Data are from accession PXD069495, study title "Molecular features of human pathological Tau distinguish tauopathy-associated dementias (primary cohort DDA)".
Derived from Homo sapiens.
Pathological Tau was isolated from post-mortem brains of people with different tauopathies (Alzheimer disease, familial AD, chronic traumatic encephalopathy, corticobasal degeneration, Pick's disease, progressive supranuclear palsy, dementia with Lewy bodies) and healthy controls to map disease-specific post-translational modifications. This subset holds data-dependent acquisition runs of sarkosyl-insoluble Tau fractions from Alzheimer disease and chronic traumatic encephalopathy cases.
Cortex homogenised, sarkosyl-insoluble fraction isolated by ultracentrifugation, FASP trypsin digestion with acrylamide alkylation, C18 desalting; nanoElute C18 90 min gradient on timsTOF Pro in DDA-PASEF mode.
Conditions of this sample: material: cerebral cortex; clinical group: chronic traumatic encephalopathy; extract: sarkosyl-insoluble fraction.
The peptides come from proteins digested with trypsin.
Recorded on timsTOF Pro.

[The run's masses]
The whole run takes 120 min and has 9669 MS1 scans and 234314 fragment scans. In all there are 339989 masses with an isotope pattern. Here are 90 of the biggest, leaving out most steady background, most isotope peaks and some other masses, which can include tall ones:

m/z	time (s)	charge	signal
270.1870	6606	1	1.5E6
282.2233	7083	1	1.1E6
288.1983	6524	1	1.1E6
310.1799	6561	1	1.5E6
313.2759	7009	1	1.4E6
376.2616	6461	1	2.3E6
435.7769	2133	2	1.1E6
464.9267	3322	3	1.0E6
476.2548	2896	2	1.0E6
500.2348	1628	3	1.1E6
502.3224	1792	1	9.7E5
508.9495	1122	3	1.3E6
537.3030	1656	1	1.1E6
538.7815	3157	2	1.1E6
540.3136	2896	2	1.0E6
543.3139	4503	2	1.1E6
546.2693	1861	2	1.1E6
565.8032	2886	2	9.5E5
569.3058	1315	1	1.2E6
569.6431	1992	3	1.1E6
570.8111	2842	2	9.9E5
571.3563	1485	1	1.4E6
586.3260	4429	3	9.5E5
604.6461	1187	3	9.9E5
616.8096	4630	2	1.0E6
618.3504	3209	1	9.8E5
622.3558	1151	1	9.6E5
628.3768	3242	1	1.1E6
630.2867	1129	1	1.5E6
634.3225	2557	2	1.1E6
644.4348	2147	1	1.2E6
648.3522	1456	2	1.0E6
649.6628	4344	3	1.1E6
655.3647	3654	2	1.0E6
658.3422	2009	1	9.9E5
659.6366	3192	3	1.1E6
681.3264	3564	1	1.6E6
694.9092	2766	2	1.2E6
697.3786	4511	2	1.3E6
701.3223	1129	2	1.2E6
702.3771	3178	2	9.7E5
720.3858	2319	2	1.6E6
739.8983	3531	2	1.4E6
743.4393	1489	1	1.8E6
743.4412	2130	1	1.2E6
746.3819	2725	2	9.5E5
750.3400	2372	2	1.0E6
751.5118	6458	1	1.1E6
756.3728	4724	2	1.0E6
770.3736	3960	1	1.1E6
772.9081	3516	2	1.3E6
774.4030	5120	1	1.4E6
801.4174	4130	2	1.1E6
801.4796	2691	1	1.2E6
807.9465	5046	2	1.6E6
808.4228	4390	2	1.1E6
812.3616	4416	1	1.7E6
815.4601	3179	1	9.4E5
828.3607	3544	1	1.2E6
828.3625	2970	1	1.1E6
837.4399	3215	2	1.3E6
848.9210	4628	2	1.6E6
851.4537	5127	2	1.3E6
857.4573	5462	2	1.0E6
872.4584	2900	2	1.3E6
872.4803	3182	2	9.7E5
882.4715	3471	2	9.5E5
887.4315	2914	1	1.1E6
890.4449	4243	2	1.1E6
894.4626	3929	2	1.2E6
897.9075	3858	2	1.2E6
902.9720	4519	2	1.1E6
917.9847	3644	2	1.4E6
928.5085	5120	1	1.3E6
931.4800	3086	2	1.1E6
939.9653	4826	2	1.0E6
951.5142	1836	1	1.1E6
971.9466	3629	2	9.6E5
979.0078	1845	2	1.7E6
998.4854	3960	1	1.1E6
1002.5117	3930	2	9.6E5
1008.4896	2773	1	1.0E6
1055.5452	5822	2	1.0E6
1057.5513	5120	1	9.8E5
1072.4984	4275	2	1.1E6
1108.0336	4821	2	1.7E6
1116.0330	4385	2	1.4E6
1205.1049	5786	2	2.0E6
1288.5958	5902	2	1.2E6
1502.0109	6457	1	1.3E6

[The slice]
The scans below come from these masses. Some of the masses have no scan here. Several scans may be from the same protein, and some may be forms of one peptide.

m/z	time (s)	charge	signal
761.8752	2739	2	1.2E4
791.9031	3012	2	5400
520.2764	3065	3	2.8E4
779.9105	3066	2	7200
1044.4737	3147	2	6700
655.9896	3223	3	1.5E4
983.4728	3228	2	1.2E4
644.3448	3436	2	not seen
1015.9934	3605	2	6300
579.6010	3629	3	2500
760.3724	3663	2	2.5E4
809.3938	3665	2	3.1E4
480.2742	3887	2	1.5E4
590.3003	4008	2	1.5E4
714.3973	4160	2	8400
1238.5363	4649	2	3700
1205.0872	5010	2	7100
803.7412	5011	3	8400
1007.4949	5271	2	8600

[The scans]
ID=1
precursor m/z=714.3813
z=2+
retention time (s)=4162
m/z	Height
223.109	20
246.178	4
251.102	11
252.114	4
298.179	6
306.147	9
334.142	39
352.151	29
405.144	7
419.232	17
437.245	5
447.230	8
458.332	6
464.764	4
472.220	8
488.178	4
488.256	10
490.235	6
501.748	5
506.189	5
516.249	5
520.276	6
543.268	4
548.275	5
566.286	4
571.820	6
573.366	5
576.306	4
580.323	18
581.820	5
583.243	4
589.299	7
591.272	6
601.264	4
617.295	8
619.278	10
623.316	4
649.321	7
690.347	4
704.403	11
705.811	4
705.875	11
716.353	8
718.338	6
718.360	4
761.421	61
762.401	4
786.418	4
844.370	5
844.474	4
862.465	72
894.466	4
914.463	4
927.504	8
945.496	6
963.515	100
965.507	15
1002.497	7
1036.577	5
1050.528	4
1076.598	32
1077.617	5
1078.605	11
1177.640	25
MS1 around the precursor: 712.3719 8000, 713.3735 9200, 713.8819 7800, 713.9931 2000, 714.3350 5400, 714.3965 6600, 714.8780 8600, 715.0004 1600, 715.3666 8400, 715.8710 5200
Annotated peaks: 246.178 y2 +VK; 458.332 y4 +LV; 573.366 y5 +D; 704.403 y6 +M; 761.421 y7 +G; 862.465 y8 +T; 963.515 y9 +T; 1076.598 y10 +L; 1177.640 y11 +T; 251.102 b2 +SY; 352.151 b3 +T; 566.286 b5 +LT; 844.474 y8-H2O; 945.496 y9-H2O; 580.323 y11-H2O++; 334.142 b3-H2O; 447.230 b4-H2O; 548.275 b5-H2O; 649.321 b6-H2O; 223.109 a2; 705.875 p-NH3++; 405.144 int(TGMD)
ID: SYTLTTGMDLVVK
Estimated probability: 0.99
Source protein: Intraflagellar transport protein 27 homolog (IFT27, Q9BW83)

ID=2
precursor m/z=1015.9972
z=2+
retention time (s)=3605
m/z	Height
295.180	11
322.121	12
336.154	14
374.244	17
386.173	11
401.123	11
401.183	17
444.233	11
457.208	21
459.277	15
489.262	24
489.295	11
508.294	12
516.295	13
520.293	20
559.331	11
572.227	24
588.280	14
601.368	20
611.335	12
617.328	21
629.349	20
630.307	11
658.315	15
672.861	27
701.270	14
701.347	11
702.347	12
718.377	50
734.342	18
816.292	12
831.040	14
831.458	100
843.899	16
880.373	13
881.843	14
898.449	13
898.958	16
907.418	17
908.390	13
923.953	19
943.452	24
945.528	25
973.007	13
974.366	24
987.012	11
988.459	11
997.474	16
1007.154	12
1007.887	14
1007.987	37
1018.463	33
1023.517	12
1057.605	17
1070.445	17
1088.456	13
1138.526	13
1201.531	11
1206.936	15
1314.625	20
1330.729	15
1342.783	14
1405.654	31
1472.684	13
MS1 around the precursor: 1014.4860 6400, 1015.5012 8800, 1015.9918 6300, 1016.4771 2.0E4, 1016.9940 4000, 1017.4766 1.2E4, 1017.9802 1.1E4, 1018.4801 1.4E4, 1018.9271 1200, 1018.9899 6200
Annotated peaks: 374.244 y3 +NLK; 489.262 y4 +D; 617.328 y5 +Q; 718.377 y6 +T; 831.458 y7 +L; 1057.605 y9 +LI; 1330.729 y12 +DSA; 923.953 y17++; 457.208 b5; 572.227 b6 +D; 701.270 b7 +E; 816.292 b8 +D; 974.366 b10 +SA; 701.347 y6-NH3; 1070.445 b11-NH3
ID: SPSQGDEDSALILTQDNLK
Estimated probability: 0.99
Source protein: Phosphatidylinositol-3-phosphate phosphatase MTMR7 (MTMR7, Q9Y216)

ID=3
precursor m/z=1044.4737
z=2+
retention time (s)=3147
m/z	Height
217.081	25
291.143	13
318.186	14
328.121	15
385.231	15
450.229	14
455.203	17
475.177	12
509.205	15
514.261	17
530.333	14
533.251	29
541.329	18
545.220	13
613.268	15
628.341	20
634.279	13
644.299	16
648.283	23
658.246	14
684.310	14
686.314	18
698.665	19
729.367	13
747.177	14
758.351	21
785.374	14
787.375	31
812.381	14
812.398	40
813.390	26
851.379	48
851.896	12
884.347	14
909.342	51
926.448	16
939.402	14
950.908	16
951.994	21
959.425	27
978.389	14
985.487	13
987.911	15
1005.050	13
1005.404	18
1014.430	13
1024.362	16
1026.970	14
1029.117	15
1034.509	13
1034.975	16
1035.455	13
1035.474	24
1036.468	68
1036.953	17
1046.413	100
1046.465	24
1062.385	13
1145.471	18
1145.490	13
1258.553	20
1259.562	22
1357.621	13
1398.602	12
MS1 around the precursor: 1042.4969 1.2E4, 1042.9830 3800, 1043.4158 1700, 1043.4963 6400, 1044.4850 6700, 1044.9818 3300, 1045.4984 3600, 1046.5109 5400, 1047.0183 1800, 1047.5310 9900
Annotated peaks: 533.251 y4; 648.283 y5 +D; 909.342 y7 +C(+71.04)S; 1046.413 y8 +H; 1145.471 y9 +V; 1258.553 y10 +L; 1357.621 y11 +V; 758.351 y13++ +AS; 851.379 y15++ +EG; 959.425 y17++ +SE; 644.299 b7; 950.908 y17-NH3++; 812.381 b9-H2O; 1035.474 p-H2O++; 1259.562 y10 iso1
ID: AVSEEGASVLVHC(+71.04)SDGWDR
Estimated probability: 0.99
Source protein: Phosphatidylinositol-3-phosphate phosphatase MTMR7 (MTMR7, Q9Y216)

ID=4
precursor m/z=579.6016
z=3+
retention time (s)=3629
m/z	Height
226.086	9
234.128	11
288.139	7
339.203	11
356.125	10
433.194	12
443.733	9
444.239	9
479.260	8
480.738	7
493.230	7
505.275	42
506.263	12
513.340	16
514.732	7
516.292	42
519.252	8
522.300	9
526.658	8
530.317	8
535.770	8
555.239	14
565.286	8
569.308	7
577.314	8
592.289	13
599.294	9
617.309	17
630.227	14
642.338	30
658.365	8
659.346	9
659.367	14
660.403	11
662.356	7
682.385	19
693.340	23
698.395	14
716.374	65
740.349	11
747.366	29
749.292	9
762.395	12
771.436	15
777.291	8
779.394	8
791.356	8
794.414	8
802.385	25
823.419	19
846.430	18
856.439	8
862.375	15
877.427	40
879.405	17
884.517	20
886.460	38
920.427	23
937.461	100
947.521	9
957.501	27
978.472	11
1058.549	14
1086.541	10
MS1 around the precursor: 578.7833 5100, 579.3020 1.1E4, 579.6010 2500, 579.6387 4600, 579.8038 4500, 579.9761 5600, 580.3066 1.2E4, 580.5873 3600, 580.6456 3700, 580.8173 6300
Annotated peaks: 505.275 y4; 642.338 y5 +H; 886.460 y7 +PF; 443.733 y7++; 957.501 y8 +A; 479.260 y8++; 1086.541 y9 +E; 617.309 y10++ +F
ID: EMENFEAPFHC(+71.04)LAK
Estimated probability: 0.90
Source protein: Intraflagellar transport protein 27 homolog (IFT27, Q9BW83)

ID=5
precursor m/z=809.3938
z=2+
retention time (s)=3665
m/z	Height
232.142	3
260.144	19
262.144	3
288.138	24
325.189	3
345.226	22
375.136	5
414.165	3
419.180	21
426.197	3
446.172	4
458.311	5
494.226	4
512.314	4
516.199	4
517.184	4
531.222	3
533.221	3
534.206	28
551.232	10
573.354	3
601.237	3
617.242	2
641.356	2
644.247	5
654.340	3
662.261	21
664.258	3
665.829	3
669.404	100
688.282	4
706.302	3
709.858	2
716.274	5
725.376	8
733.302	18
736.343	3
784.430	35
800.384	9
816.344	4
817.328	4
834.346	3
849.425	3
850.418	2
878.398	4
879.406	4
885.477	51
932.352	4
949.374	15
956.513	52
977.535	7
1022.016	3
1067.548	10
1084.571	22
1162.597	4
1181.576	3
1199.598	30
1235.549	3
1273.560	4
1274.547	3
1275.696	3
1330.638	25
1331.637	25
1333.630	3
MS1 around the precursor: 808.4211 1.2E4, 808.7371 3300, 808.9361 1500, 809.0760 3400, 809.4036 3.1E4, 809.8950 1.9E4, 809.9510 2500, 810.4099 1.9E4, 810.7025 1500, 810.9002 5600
Annotated peaks: 232.142 y2 +GR; 345.226 y3 +L; 458.311 y4 +I; 669.404 y6 +PN; 784.430 y7 +D; 885.477 y8 +T; 956.513 y9 +A; 1084.571 y10 +Q; 1199.598 y11 +D; 1330.638 y12 +M; 665.829 y12++; 288.138 b2 +C(+71.04)L; 419.180 b3 +M; 534.206 b4 +D; 662.261 b5 +Q; 733.302 b6 +A; 834.346 b7 +T; 949.374 b8 +D; 1273.560 b11 +PNI; 1067.548 y10-NH3; 1181.576 y11-H2O; 516.199 b4-H2O; 644.247 b5-H2O; 716.274 b6-NH3; 816.344 b7-H2O; 817.328 b7-NH3; 932.352 b8-NH3; 260.144 a2; 800.384 p-H2O++; 325.189 int(PNI); 375.136 int(MDQ); 446.172 int(MDQA); 1331.637 y12 iso1
ID: C(+71.04)LMDQATDPNILGR
Estimated probability: 0.99
Source protein: DNA-dependent protein kinase catalytic subunit (PRKDC, P78527)

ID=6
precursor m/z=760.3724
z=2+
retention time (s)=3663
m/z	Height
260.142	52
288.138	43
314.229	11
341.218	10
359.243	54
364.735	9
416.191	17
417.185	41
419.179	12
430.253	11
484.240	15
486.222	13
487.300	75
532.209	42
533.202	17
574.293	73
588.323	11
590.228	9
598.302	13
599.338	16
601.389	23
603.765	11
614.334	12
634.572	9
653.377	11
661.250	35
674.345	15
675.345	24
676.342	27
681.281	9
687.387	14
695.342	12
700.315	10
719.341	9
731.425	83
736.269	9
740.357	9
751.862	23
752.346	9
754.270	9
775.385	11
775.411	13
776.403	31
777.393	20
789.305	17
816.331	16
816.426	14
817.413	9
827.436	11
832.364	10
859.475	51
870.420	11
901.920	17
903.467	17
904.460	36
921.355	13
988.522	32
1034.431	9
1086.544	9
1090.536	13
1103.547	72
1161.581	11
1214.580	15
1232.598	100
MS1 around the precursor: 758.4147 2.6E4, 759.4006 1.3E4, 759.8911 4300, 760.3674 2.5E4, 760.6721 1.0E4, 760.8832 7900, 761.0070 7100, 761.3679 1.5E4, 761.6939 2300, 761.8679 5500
Annotated peaks: 359.243 y3 +AIR; 487.300 y4 +Q; 731.425 y6 +ML; 859.475 y7 +Q; 430.253 y7++; 988.522 y8 +E; 1103.547 y9 +D; 1232.598 y10 +E; 288.138 b2 +C(+71.04)L; 417.185 b3 +E; 532.209 b4 +D; 661.250 b5 +E; 789.305 b6 +Q; 1086.544 y9-NH3; 1214.580 y10-H2O; 260.142 a2; 751.862 p-NH3++
ID: C(+71.04)LEDEQMLQAIR
Estimated probability: 0.99
Source protein: Phosphatidylinositol-3-phosphate phosphatase MTMR7 (MTMR7, Q9Y216)

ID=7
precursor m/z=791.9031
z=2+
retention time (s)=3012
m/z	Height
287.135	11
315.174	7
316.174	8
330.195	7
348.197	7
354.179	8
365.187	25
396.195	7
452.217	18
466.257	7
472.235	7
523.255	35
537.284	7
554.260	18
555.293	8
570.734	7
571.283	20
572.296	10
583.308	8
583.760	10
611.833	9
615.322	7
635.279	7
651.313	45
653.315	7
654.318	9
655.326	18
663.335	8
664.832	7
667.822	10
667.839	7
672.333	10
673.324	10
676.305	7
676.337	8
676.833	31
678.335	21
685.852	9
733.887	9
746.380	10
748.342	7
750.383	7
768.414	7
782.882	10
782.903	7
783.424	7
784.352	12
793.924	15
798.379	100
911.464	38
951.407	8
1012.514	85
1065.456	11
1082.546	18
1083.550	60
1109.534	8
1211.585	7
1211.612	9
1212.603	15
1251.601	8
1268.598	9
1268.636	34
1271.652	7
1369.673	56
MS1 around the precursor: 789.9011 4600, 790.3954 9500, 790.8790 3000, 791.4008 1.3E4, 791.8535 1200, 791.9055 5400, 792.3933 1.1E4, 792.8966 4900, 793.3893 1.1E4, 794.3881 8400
Annotated peaks: 365.187 y3 +SMK; 452.217 y4 +S; 523.255 y5 +A; 651.313 y6 +Q; 798.379 y7 +F; 911.464 y8 +L; 1012.514 y9 +T; 1083.550 y10 +A; 1211.612 y11 +Q; 1268.636 y12 +G; 1369.673 y13 +T; 571.283 b6; 672.333 b7 +T; 1251.601 y12-NH3; 676.337 y13-H2O++; 676.833 y13-NH3++; 354.179 b4-H2O; 554.260 b6-NH3; 654.318 b7-H2O; 287.135 int(TGQ)
ID: NVTGQATLFQASSMK
Estimated probability: 0.99
Source protein: Phosphatase and actin regulator 3 (PHACTR3, Q96KR7)

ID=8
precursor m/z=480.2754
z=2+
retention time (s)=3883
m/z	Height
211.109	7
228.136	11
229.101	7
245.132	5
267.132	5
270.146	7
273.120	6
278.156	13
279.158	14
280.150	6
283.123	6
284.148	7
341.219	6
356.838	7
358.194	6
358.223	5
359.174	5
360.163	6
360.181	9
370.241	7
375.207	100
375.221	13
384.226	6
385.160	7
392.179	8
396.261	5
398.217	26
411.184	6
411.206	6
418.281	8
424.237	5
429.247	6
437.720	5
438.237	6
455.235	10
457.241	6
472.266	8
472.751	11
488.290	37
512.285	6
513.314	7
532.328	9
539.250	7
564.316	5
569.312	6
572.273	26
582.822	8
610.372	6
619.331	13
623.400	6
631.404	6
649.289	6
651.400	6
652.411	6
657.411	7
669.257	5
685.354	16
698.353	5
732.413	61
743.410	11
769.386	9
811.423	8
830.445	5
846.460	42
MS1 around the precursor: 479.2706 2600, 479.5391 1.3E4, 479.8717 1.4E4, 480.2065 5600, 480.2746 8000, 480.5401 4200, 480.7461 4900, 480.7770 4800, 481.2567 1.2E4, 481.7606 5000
Annotated peaks: 278.156 y2 +MK; 375.207 y3 +P; 488.290 y4 +L; 619.331 y5 +M; 732.413 y6 +L; 846.460 y7 +N; 228.136 b2 +IN; 341.219 b3 +L; 472.266 b4 +M; 358.194 y6-NH3++; 211.109 b2-NH3; 455.235 b4-NH3; 229.101 int(PM); 245.132 int(LM); 359.174 int(NLM)
ID: INLMLPMK
Estimated probability: 0.99
Source protein: DNA-dependent protein kinase catalytic subunit (PRKDC, P78527)

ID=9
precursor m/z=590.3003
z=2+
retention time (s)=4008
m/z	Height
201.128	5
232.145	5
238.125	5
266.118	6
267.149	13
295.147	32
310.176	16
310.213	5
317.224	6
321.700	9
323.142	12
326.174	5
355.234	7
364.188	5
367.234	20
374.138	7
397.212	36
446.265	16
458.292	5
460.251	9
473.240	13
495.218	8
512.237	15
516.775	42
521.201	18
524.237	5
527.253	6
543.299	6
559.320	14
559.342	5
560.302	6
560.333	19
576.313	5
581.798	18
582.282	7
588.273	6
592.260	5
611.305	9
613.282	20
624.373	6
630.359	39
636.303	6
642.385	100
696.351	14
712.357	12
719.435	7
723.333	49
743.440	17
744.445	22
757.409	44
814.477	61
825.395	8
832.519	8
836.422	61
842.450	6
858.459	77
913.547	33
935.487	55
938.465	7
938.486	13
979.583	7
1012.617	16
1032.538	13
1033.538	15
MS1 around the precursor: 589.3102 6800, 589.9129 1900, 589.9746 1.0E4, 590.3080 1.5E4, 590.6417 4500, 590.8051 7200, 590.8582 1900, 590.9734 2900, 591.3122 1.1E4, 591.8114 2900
Annotated peaks: 310.176 y2 +YK; 473.240 y3 +Y; 636.303 y4 +Y; 723.333 y5 +S; 836.422 y6 +L; 935.487 y7 +V; 1032.538 y8 +P; 516.775 y8++; 581.798 p-NH3++; 310.213 int(PVL); 364.188 int(LSY); 527.253 int(LSYY); 1033.538 y8 iso1
ID: FPVLSYYYK
Estimated probability: 0.90
Source protein: Phosphatidylinositol-3-phosphate phosphatase MTMR7 (MTMR7, Q9Y216)
Probably co-isolated: APVVAIAVLDGR (2+, m/z 590.86): 367.234 b4; 460.251 y4; 559.320 y5; 630.359 y6; 743.440 y7; 814.477 y8; 913.547 y9; 1012.617 y10

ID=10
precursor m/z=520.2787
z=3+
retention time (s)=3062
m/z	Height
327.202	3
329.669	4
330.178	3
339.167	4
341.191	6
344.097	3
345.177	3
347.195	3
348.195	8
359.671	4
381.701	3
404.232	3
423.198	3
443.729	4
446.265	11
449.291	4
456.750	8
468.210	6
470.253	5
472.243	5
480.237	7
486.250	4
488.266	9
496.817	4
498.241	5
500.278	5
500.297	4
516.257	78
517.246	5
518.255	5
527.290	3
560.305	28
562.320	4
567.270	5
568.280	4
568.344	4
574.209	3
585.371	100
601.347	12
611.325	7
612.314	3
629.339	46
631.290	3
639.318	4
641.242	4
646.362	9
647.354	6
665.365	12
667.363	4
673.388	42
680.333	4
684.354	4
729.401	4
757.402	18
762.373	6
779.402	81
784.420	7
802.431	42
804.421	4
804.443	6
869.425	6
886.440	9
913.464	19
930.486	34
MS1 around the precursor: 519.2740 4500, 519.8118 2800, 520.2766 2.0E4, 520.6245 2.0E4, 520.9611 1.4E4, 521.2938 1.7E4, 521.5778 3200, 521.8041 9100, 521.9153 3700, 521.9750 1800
Annotated peaks: 347.195 y3 +AEK; 446.265 y4 +V; 560.305 y5 +N; 673.388 y6 +I; 802.431 y7 +E; 930.486 y8 +Q; 330.178 b4; 516.257 b5 +W; 629.339 b6 +I; 757.402 b7 +Q; 886.440 b8 +E; 443.729 b8++; 784.420 y7-H2O; 913.464 y8-NH3; 456.750 y8-H2O++; 498.241 b5-H2O; 611.325 b6-H2O; 612.314 b6-NH3; 869.425 b8-NH3; 601.347 a6; 729.401 a7; 327.202 int(INV)
ID: KGGSWIQEINVAEK
Estimated probability: 0.99
Source protein: DNA-dependent protein kinase catalytic subunit (PRKDC, P78527)

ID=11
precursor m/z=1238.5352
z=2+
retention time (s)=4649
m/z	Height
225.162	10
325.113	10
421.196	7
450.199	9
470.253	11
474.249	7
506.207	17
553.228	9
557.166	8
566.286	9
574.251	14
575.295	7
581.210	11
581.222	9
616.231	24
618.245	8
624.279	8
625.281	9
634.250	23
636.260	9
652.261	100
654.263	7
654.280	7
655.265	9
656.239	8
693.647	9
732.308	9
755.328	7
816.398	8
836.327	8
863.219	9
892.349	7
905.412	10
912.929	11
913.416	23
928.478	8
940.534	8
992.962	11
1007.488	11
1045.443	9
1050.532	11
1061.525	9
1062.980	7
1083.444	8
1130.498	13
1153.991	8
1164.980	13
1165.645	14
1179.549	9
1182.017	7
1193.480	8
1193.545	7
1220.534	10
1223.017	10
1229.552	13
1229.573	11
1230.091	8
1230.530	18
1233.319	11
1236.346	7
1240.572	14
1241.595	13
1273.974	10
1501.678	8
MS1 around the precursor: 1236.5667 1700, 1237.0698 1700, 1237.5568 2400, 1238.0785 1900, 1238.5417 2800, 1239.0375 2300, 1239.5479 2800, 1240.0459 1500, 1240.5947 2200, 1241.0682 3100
Annotated peaks: 1130.498 y8; 1501.678 y11 +IEE; 912.929 y14++ +PPE; 581.222 b6; 652.261 b7 +A; 634.250 b7-H2O; 553.228 a6; 1229.552 p-H2O++; 566.286 int(PPEIE)
ID: GYGESSAPPEIEEYC(+71.04)MEVLC(+71.04)K
Estimated probability: 0.60
Not ruled out: anything else 0.40
Source protein: Bifunctional epoxide hydrolase 2 (EPHX2, P34913), if the peptide is right

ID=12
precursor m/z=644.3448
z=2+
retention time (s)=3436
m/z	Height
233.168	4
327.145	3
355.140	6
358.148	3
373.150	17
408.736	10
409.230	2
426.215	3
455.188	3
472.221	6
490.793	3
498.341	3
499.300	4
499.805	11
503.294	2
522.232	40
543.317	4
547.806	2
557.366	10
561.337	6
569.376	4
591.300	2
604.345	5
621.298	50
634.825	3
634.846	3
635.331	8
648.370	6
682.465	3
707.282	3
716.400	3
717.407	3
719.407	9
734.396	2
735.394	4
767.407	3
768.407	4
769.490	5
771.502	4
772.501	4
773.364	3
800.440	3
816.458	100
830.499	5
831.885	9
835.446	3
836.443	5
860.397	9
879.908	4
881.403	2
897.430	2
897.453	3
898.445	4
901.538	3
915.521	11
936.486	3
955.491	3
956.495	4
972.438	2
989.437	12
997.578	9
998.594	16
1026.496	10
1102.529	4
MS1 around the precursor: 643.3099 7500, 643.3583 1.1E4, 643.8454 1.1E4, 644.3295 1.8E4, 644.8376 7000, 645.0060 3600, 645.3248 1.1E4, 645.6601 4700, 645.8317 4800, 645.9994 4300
Annotated peaks: 561.337 y5; 648.370 y6 +S; 719.407 y7 +A; 816.458 y8 +P; 408.736 y8++; 915.521 y9 +V; 373.150 b3 +EGW; 472.221 b4 +V; 355.140 b3-H2O; 635.331 p-H2O++
ID: EGWVPASSLSVR
Estimated probability: 0.90
Source protein: Guanine nucleotide exchange factor DBS (MCF2L, O15068)

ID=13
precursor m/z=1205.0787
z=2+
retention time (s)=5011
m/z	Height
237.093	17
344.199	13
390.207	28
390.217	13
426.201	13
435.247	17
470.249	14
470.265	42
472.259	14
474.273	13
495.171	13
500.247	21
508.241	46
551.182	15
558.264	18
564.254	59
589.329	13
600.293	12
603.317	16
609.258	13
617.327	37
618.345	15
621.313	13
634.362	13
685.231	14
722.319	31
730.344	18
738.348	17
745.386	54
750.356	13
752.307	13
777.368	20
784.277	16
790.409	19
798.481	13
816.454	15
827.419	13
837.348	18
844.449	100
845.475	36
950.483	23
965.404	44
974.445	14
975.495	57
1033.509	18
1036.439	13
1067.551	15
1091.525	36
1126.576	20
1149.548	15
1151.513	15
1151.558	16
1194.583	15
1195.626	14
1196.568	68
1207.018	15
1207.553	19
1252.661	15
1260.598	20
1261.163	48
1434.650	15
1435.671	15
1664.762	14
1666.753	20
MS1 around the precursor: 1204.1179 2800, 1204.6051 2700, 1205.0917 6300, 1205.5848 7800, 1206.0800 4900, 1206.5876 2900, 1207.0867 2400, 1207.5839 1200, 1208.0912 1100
Annotated peaks: 390.207 y3 +SQR; 564.254 y4 +C(+71.04); 722.319 y6 +SA; 837.348 y7 +D; 965.404 y8 +Q; 1036.439 y9 +A; 1434.650 y13; 1664.762 y15 +VM; 470.265 b4; 617.327 b5 +F; 745.386 b6 +Q; 844.449 b7 +V; 975.495 b8 +M; 600.293 b5-NH3; 827.419 b7-NH3; 589.329 a5; 816.454 a7; 1196.568 p-NH3++
ID: VEQLFQVMN(+0.98)GILAQDSAC(+71.04)SQR
Estimated probability: 0.90
Source protein: DNA-dependent protein kinase catalytic subunit (PRKDC, P78527)

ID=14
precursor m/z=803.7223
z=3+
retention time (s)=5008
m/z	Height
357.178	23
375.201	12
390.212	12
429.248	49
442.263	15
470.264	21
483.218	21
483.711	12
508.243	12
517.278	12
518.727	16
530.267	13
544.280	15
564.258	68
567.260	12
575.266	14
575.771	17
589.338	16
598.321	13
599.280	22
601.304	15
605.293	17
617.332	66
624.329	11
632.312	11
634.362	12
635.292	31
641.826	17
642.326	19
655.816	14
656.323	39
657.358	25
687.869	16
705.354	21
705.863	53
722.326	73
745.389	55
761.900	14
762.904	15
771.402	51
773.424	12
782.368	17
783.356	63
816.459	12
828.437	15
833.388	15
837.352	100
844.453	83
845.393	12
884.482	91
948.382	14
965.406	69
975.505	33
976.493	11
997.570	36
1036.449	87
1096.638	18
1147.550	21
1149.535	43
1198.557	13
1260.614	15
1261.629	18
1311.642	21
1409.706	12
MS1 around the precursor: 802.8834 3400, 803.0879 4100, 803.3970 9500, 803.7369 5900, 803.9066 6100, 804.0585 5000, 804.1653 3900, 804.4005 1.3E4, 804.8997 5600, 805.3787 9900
Same neutral mass as scan 13, at another charge and at about the same time. Shared peaks include that scan's b7, b8, y3, y4, y6, y7, y8 and y9.
Annotated peaks: 390.212 y3 +SQR; 564.258 y4 +C(+71.04); 635.292 y5 +A; 722.326 y6 +S; 837.352 y7 +D; 965.406 y8 +Q; 483.218 y8++; 1036.449 y9 +A; 518.727 y9++; 1149.535 y10 +L; 575.266 y10++; 783.356 y14++; 357.178 b3 +VEQ; 470.264 b4 +L; 617.332 b5 +F; 745.389 b6 +Q; 844.453 b7 +V; 975.505 b8 +M; 1147.550 b10 +N(+0.98)G; 1260.614 b11 +I; 948.382 y8-NH3; 589.338 a5; 816.459 a7; 375.201 int(FQV); 517.278 int(QLFQ); 575.771 y10++ iso1
ID: VEQLFQVMN(+0.98)GILAQDSAC(+71.04)SQR
Estimated probability: 0.90
Source protein: DNA-dependent protein kinase catalytic subunit (PRKDC, P78527)

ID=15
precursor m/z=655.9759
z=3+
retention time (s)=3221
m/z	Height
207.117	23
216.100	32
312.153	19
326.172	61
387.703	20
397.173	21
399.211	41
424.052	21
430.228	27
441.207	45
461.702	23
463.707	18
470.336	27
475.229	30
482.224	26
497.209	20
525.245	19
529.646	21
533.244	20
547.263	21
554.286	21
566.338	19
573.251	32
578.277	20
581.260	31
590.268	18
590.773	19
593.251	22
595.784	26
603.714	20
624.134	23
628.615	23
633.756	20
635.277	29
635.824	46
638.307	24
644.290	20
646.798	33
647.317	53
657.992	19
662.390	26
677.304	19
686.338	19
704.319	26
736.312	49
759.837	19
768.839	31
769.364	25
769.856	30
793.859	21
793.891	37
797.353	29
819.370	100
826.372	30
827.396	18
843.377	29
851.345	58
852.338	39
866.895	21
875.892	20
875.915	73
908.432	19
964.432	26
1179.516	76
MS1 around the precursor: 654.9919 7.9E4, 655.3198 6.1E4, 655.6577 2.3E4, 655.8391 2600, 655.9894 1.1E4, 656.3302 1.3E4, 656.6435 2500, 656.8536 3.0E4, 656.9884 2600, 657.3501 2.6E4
Annotated peaks: 399.211 y3 +HSR; 573.251 y4 +C(+71.04); 736.312 y5 +Y; 851.345 y6 +D; 964.432 y7 +L; 533.244 y8++ +T; 1179.516 y10 +GG; 590.268 y10++; 646.798 y11++ +L; 704.319 y12++ +D; 768.839 y13++ +E; 819.370 y14++ +T; 875.915 y15++ +L; 216.100 b2 +SQ; 430.228 b4 +LT; 581.260 y10-H2O++; 759.837 y13-H2O++; 866.895 y15-H2O++; 312.153 b3-NH3; 769.364 b7-H2O; 590.773 y10++ iso1
ID: SQLTEDLGGTLDYC(+71.04)HSR
Estimated probability: 0.99
Source protein: Guanine nucleotide exchange factor DBS (MCF2L, O15068)

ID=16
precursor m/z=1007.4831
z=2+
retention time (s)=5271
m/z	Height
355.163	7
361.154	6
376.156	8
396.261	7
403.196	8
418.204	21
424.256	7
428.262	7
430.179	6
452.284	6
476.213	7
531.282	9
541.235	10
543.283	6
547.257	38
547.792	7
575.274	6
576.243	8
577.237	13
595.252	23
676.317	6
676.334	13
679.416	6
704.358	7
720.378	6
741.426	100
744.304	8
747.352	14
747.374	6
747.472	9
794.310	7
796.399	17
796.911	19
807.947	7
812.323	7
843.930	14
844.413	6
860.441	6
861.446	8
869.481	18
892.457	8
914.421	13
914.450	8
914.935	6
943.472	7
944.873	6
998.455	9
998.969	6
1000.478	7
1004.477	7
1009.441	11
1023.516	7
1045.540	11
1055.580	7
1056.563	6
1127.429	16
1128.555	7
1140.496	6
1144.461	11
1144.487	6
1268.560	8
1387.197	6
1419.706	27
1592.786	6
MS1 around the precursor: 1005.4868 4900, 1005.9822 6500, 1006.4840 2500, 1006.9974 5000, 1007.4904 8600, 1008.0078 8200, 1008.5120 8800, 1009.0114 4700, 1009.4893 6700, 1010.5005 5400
Annotated peaks: 476.213 y4; 575.274 y5 +V; 676.334 y6 +T; 747.374 y7 +A; 860.441 y8 +L; 1023.516 y9 +Y; 1419.706 y13; 914.421 y16++ +C(+71.04)FS; 361.154 b3 +SVC(+71.04); 595.252 b5 +FS; 577.237 b5-H2O; 998.969 p-NH3++
ID: SVC(+71.04)FSPEGLYLATVADDR
Estimated probability: 0.99
Source protein: WD repeat and SOCS box-containing protein 2 (WSB2, Q9NYS7)

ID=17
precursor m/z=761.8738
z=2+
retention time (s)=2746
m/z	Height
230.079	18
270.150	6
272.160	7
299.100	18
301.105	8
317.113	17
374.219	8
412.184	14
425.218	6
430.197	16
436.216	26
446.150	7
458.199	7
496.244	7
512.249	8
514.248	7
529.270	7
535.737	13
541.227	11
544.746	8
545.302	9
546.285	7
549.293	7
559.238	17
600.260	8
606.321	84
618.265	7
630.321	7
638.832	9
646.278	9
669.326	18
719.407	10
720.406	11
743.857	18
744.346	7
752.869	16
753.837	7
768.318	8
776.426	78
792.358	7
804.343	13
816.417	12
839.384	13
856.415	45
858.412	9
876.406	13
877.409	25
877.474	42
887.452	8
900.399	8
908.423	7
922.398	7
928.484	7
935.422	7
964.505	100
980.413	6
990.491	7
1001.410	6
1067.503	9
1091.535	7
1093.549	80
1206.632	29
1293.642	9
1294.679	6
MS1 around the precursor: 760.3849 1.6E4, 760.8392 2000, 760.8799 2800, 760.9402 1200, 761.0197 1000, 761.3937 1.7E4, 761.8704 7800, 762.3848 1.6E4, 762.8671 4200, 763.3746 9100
Annotated peaks: 436.216 y4; 549.293 y5 +L; 606.321 y6 +G; 719.407 y7 +L; 776.426 y8 +G; 877.474 y9 +T; 964.505 y10 +S; 1093.549 y11 +E; 1206.632 y12 +L; 230.079 b2 +ND; 317.113 b3 +S; 430.197 b4 +L; 559.238 b5 +E; 646.278 b6 +S; 804.343 b8 +TG; 638.832 y13-NH3++; 299.100 b3-H2O; 412.184 b4-H2O; 541.227 b5-H2O; 900.399 b9-NH3; 752.869 p-H2O++; 272.160 int(TGL)
ID: NDSLESTGLGLSSSR
Estimated probability: 0.99
Source protein: Syndetin (VPS50, Q96JG6)

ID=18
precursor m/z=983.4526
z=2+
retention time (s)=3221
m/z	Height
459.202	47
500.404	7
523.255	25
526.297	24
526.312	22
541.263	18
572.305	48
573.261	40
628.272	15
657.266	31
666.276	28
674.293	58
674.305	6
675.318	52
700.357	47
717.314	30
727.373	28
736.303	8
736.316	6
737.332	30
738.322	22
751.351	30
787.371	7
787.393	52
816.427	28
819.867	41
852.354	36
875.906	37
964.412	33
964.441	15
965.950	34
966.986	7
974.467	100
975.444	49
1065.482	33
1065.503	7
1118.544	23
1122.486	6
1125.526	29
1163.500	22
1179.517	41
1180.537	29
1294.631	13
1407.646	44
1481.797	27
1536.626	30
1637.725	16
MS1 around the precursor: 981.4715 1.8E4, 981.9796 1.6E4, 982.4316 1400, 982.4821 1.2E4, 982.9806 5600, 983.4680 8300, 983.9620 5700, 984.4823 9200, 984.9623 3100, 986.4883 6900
The same neutral mass as scan 15, at another charge and at about the same time. Recurring here: that scan's y4, y5, y7, y10 and y15++.
Annotated peaks: 573.261 y4; 736.316 y5 +Y; 964.441 y7 +LD; 1065.482 y8 +T; 1122.486 y9 +G; 1179.517 y10 +G; 1407.646 y12 +DL; 1637.725 y14 +TE; 875.906 y15++ +L; 674.305 b6; 787.393 b7 +L; 541.263 b5-H2O; 657.266 b6-NH3
ID: SQLTEDLGGTLDYC(+71.04)HSR
Estimated probability: 0.99
Source protein: Guanine nucleotide exchange factor DBS (MCF2L, O15068)

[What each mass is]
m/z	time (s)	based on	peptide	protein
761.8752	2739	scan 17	NDSLESTGLGLSSSR	VPS50
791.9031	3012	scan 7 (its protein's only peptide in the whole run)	NVTGQATLFQASSMK	PHACTR3 (rests on one peptide)
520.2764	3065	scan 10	KGGSWIQEINVAEK	PRKDC
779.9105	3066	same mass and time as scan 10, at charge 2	KGGSWIQEINVAEK	PRKDC
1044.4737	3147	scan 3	AVSEEGASVLVHC(+71.04)SDGWDR	MTMR7
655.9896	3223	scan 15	SQLTEDLGGTLDYC(+71.04)HSR	MCF2L
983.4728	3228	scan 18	SQLTEDLGGTLDYC(+71.04)HSR	MCF2L
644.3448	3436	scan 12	EGWVPASSLSVR	MCF2L
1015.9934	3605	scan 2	SPSQGDEDSALILTQDNLK	MTMR7
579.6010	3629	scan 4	EMENFEAPFHC(+71.04)LAK	IFT27
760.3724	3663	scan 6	C(+71.04)LEDEQMLQAIR	MTMR7
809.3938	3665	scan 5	C(+71.04)LMDQATDPNILGR	PRKDC
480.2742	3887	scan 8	INLMLPMK	PRKDC
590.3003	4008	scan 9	FPVLSYYYK	MTMR7
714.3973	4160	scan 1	SYTLTTGMDLVVK	IFT27
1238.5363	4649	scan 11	GYGESSAPPEIEEYC(+71.04)MEVLC(+71.04)K (uncertain)	EPHX2, if the peptide is right
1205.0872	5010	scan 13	VEQLFQVMN(+0.98)GILAQDSAC(+71.04)SQR	PRKDC
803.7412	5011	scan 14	VEQLFQVMN(+0.98)GILAQDSAC(+71.04)SQR	PRKDC
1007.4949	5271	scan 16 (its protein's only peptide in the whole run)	SVC(+71.04)FSPEGLYLATVADDR	WSB2 (rests on one peptide)

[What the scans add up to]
- Scans 1 and 4: 2 peptides of Intraflagellar transport protein 27 homolog (IFT27, Q9BW83). These scans cover residues 35-47 and 156-169 of its 186 residues.
- Scans 2, 3, 6 and 9: 4 peptides of Phosphatidylinositol-3-phosphate phosphatase MTMR7 (MTMR7, Q9Y216). These scans cover residues 188-196, 216-227, 326-344 and 593-611 of its 660 residues.
- Scans 5, 8, 10, 13 and 14: 4 peptides of DNA-dependent protein kinase catalytic subunit (PRKDC, P78527). These scans cover residues 3764-3784, 3968-3975, 4023-4036 and 4106-4119 of its 4128 residues.
- Scans 12, 15 and 18: 2 peptides of Guanine nucleotide exchange factor DBS (MCF2L, O15068). These scans cover residues 210-226 and 1103-1114 of its 1137 residues.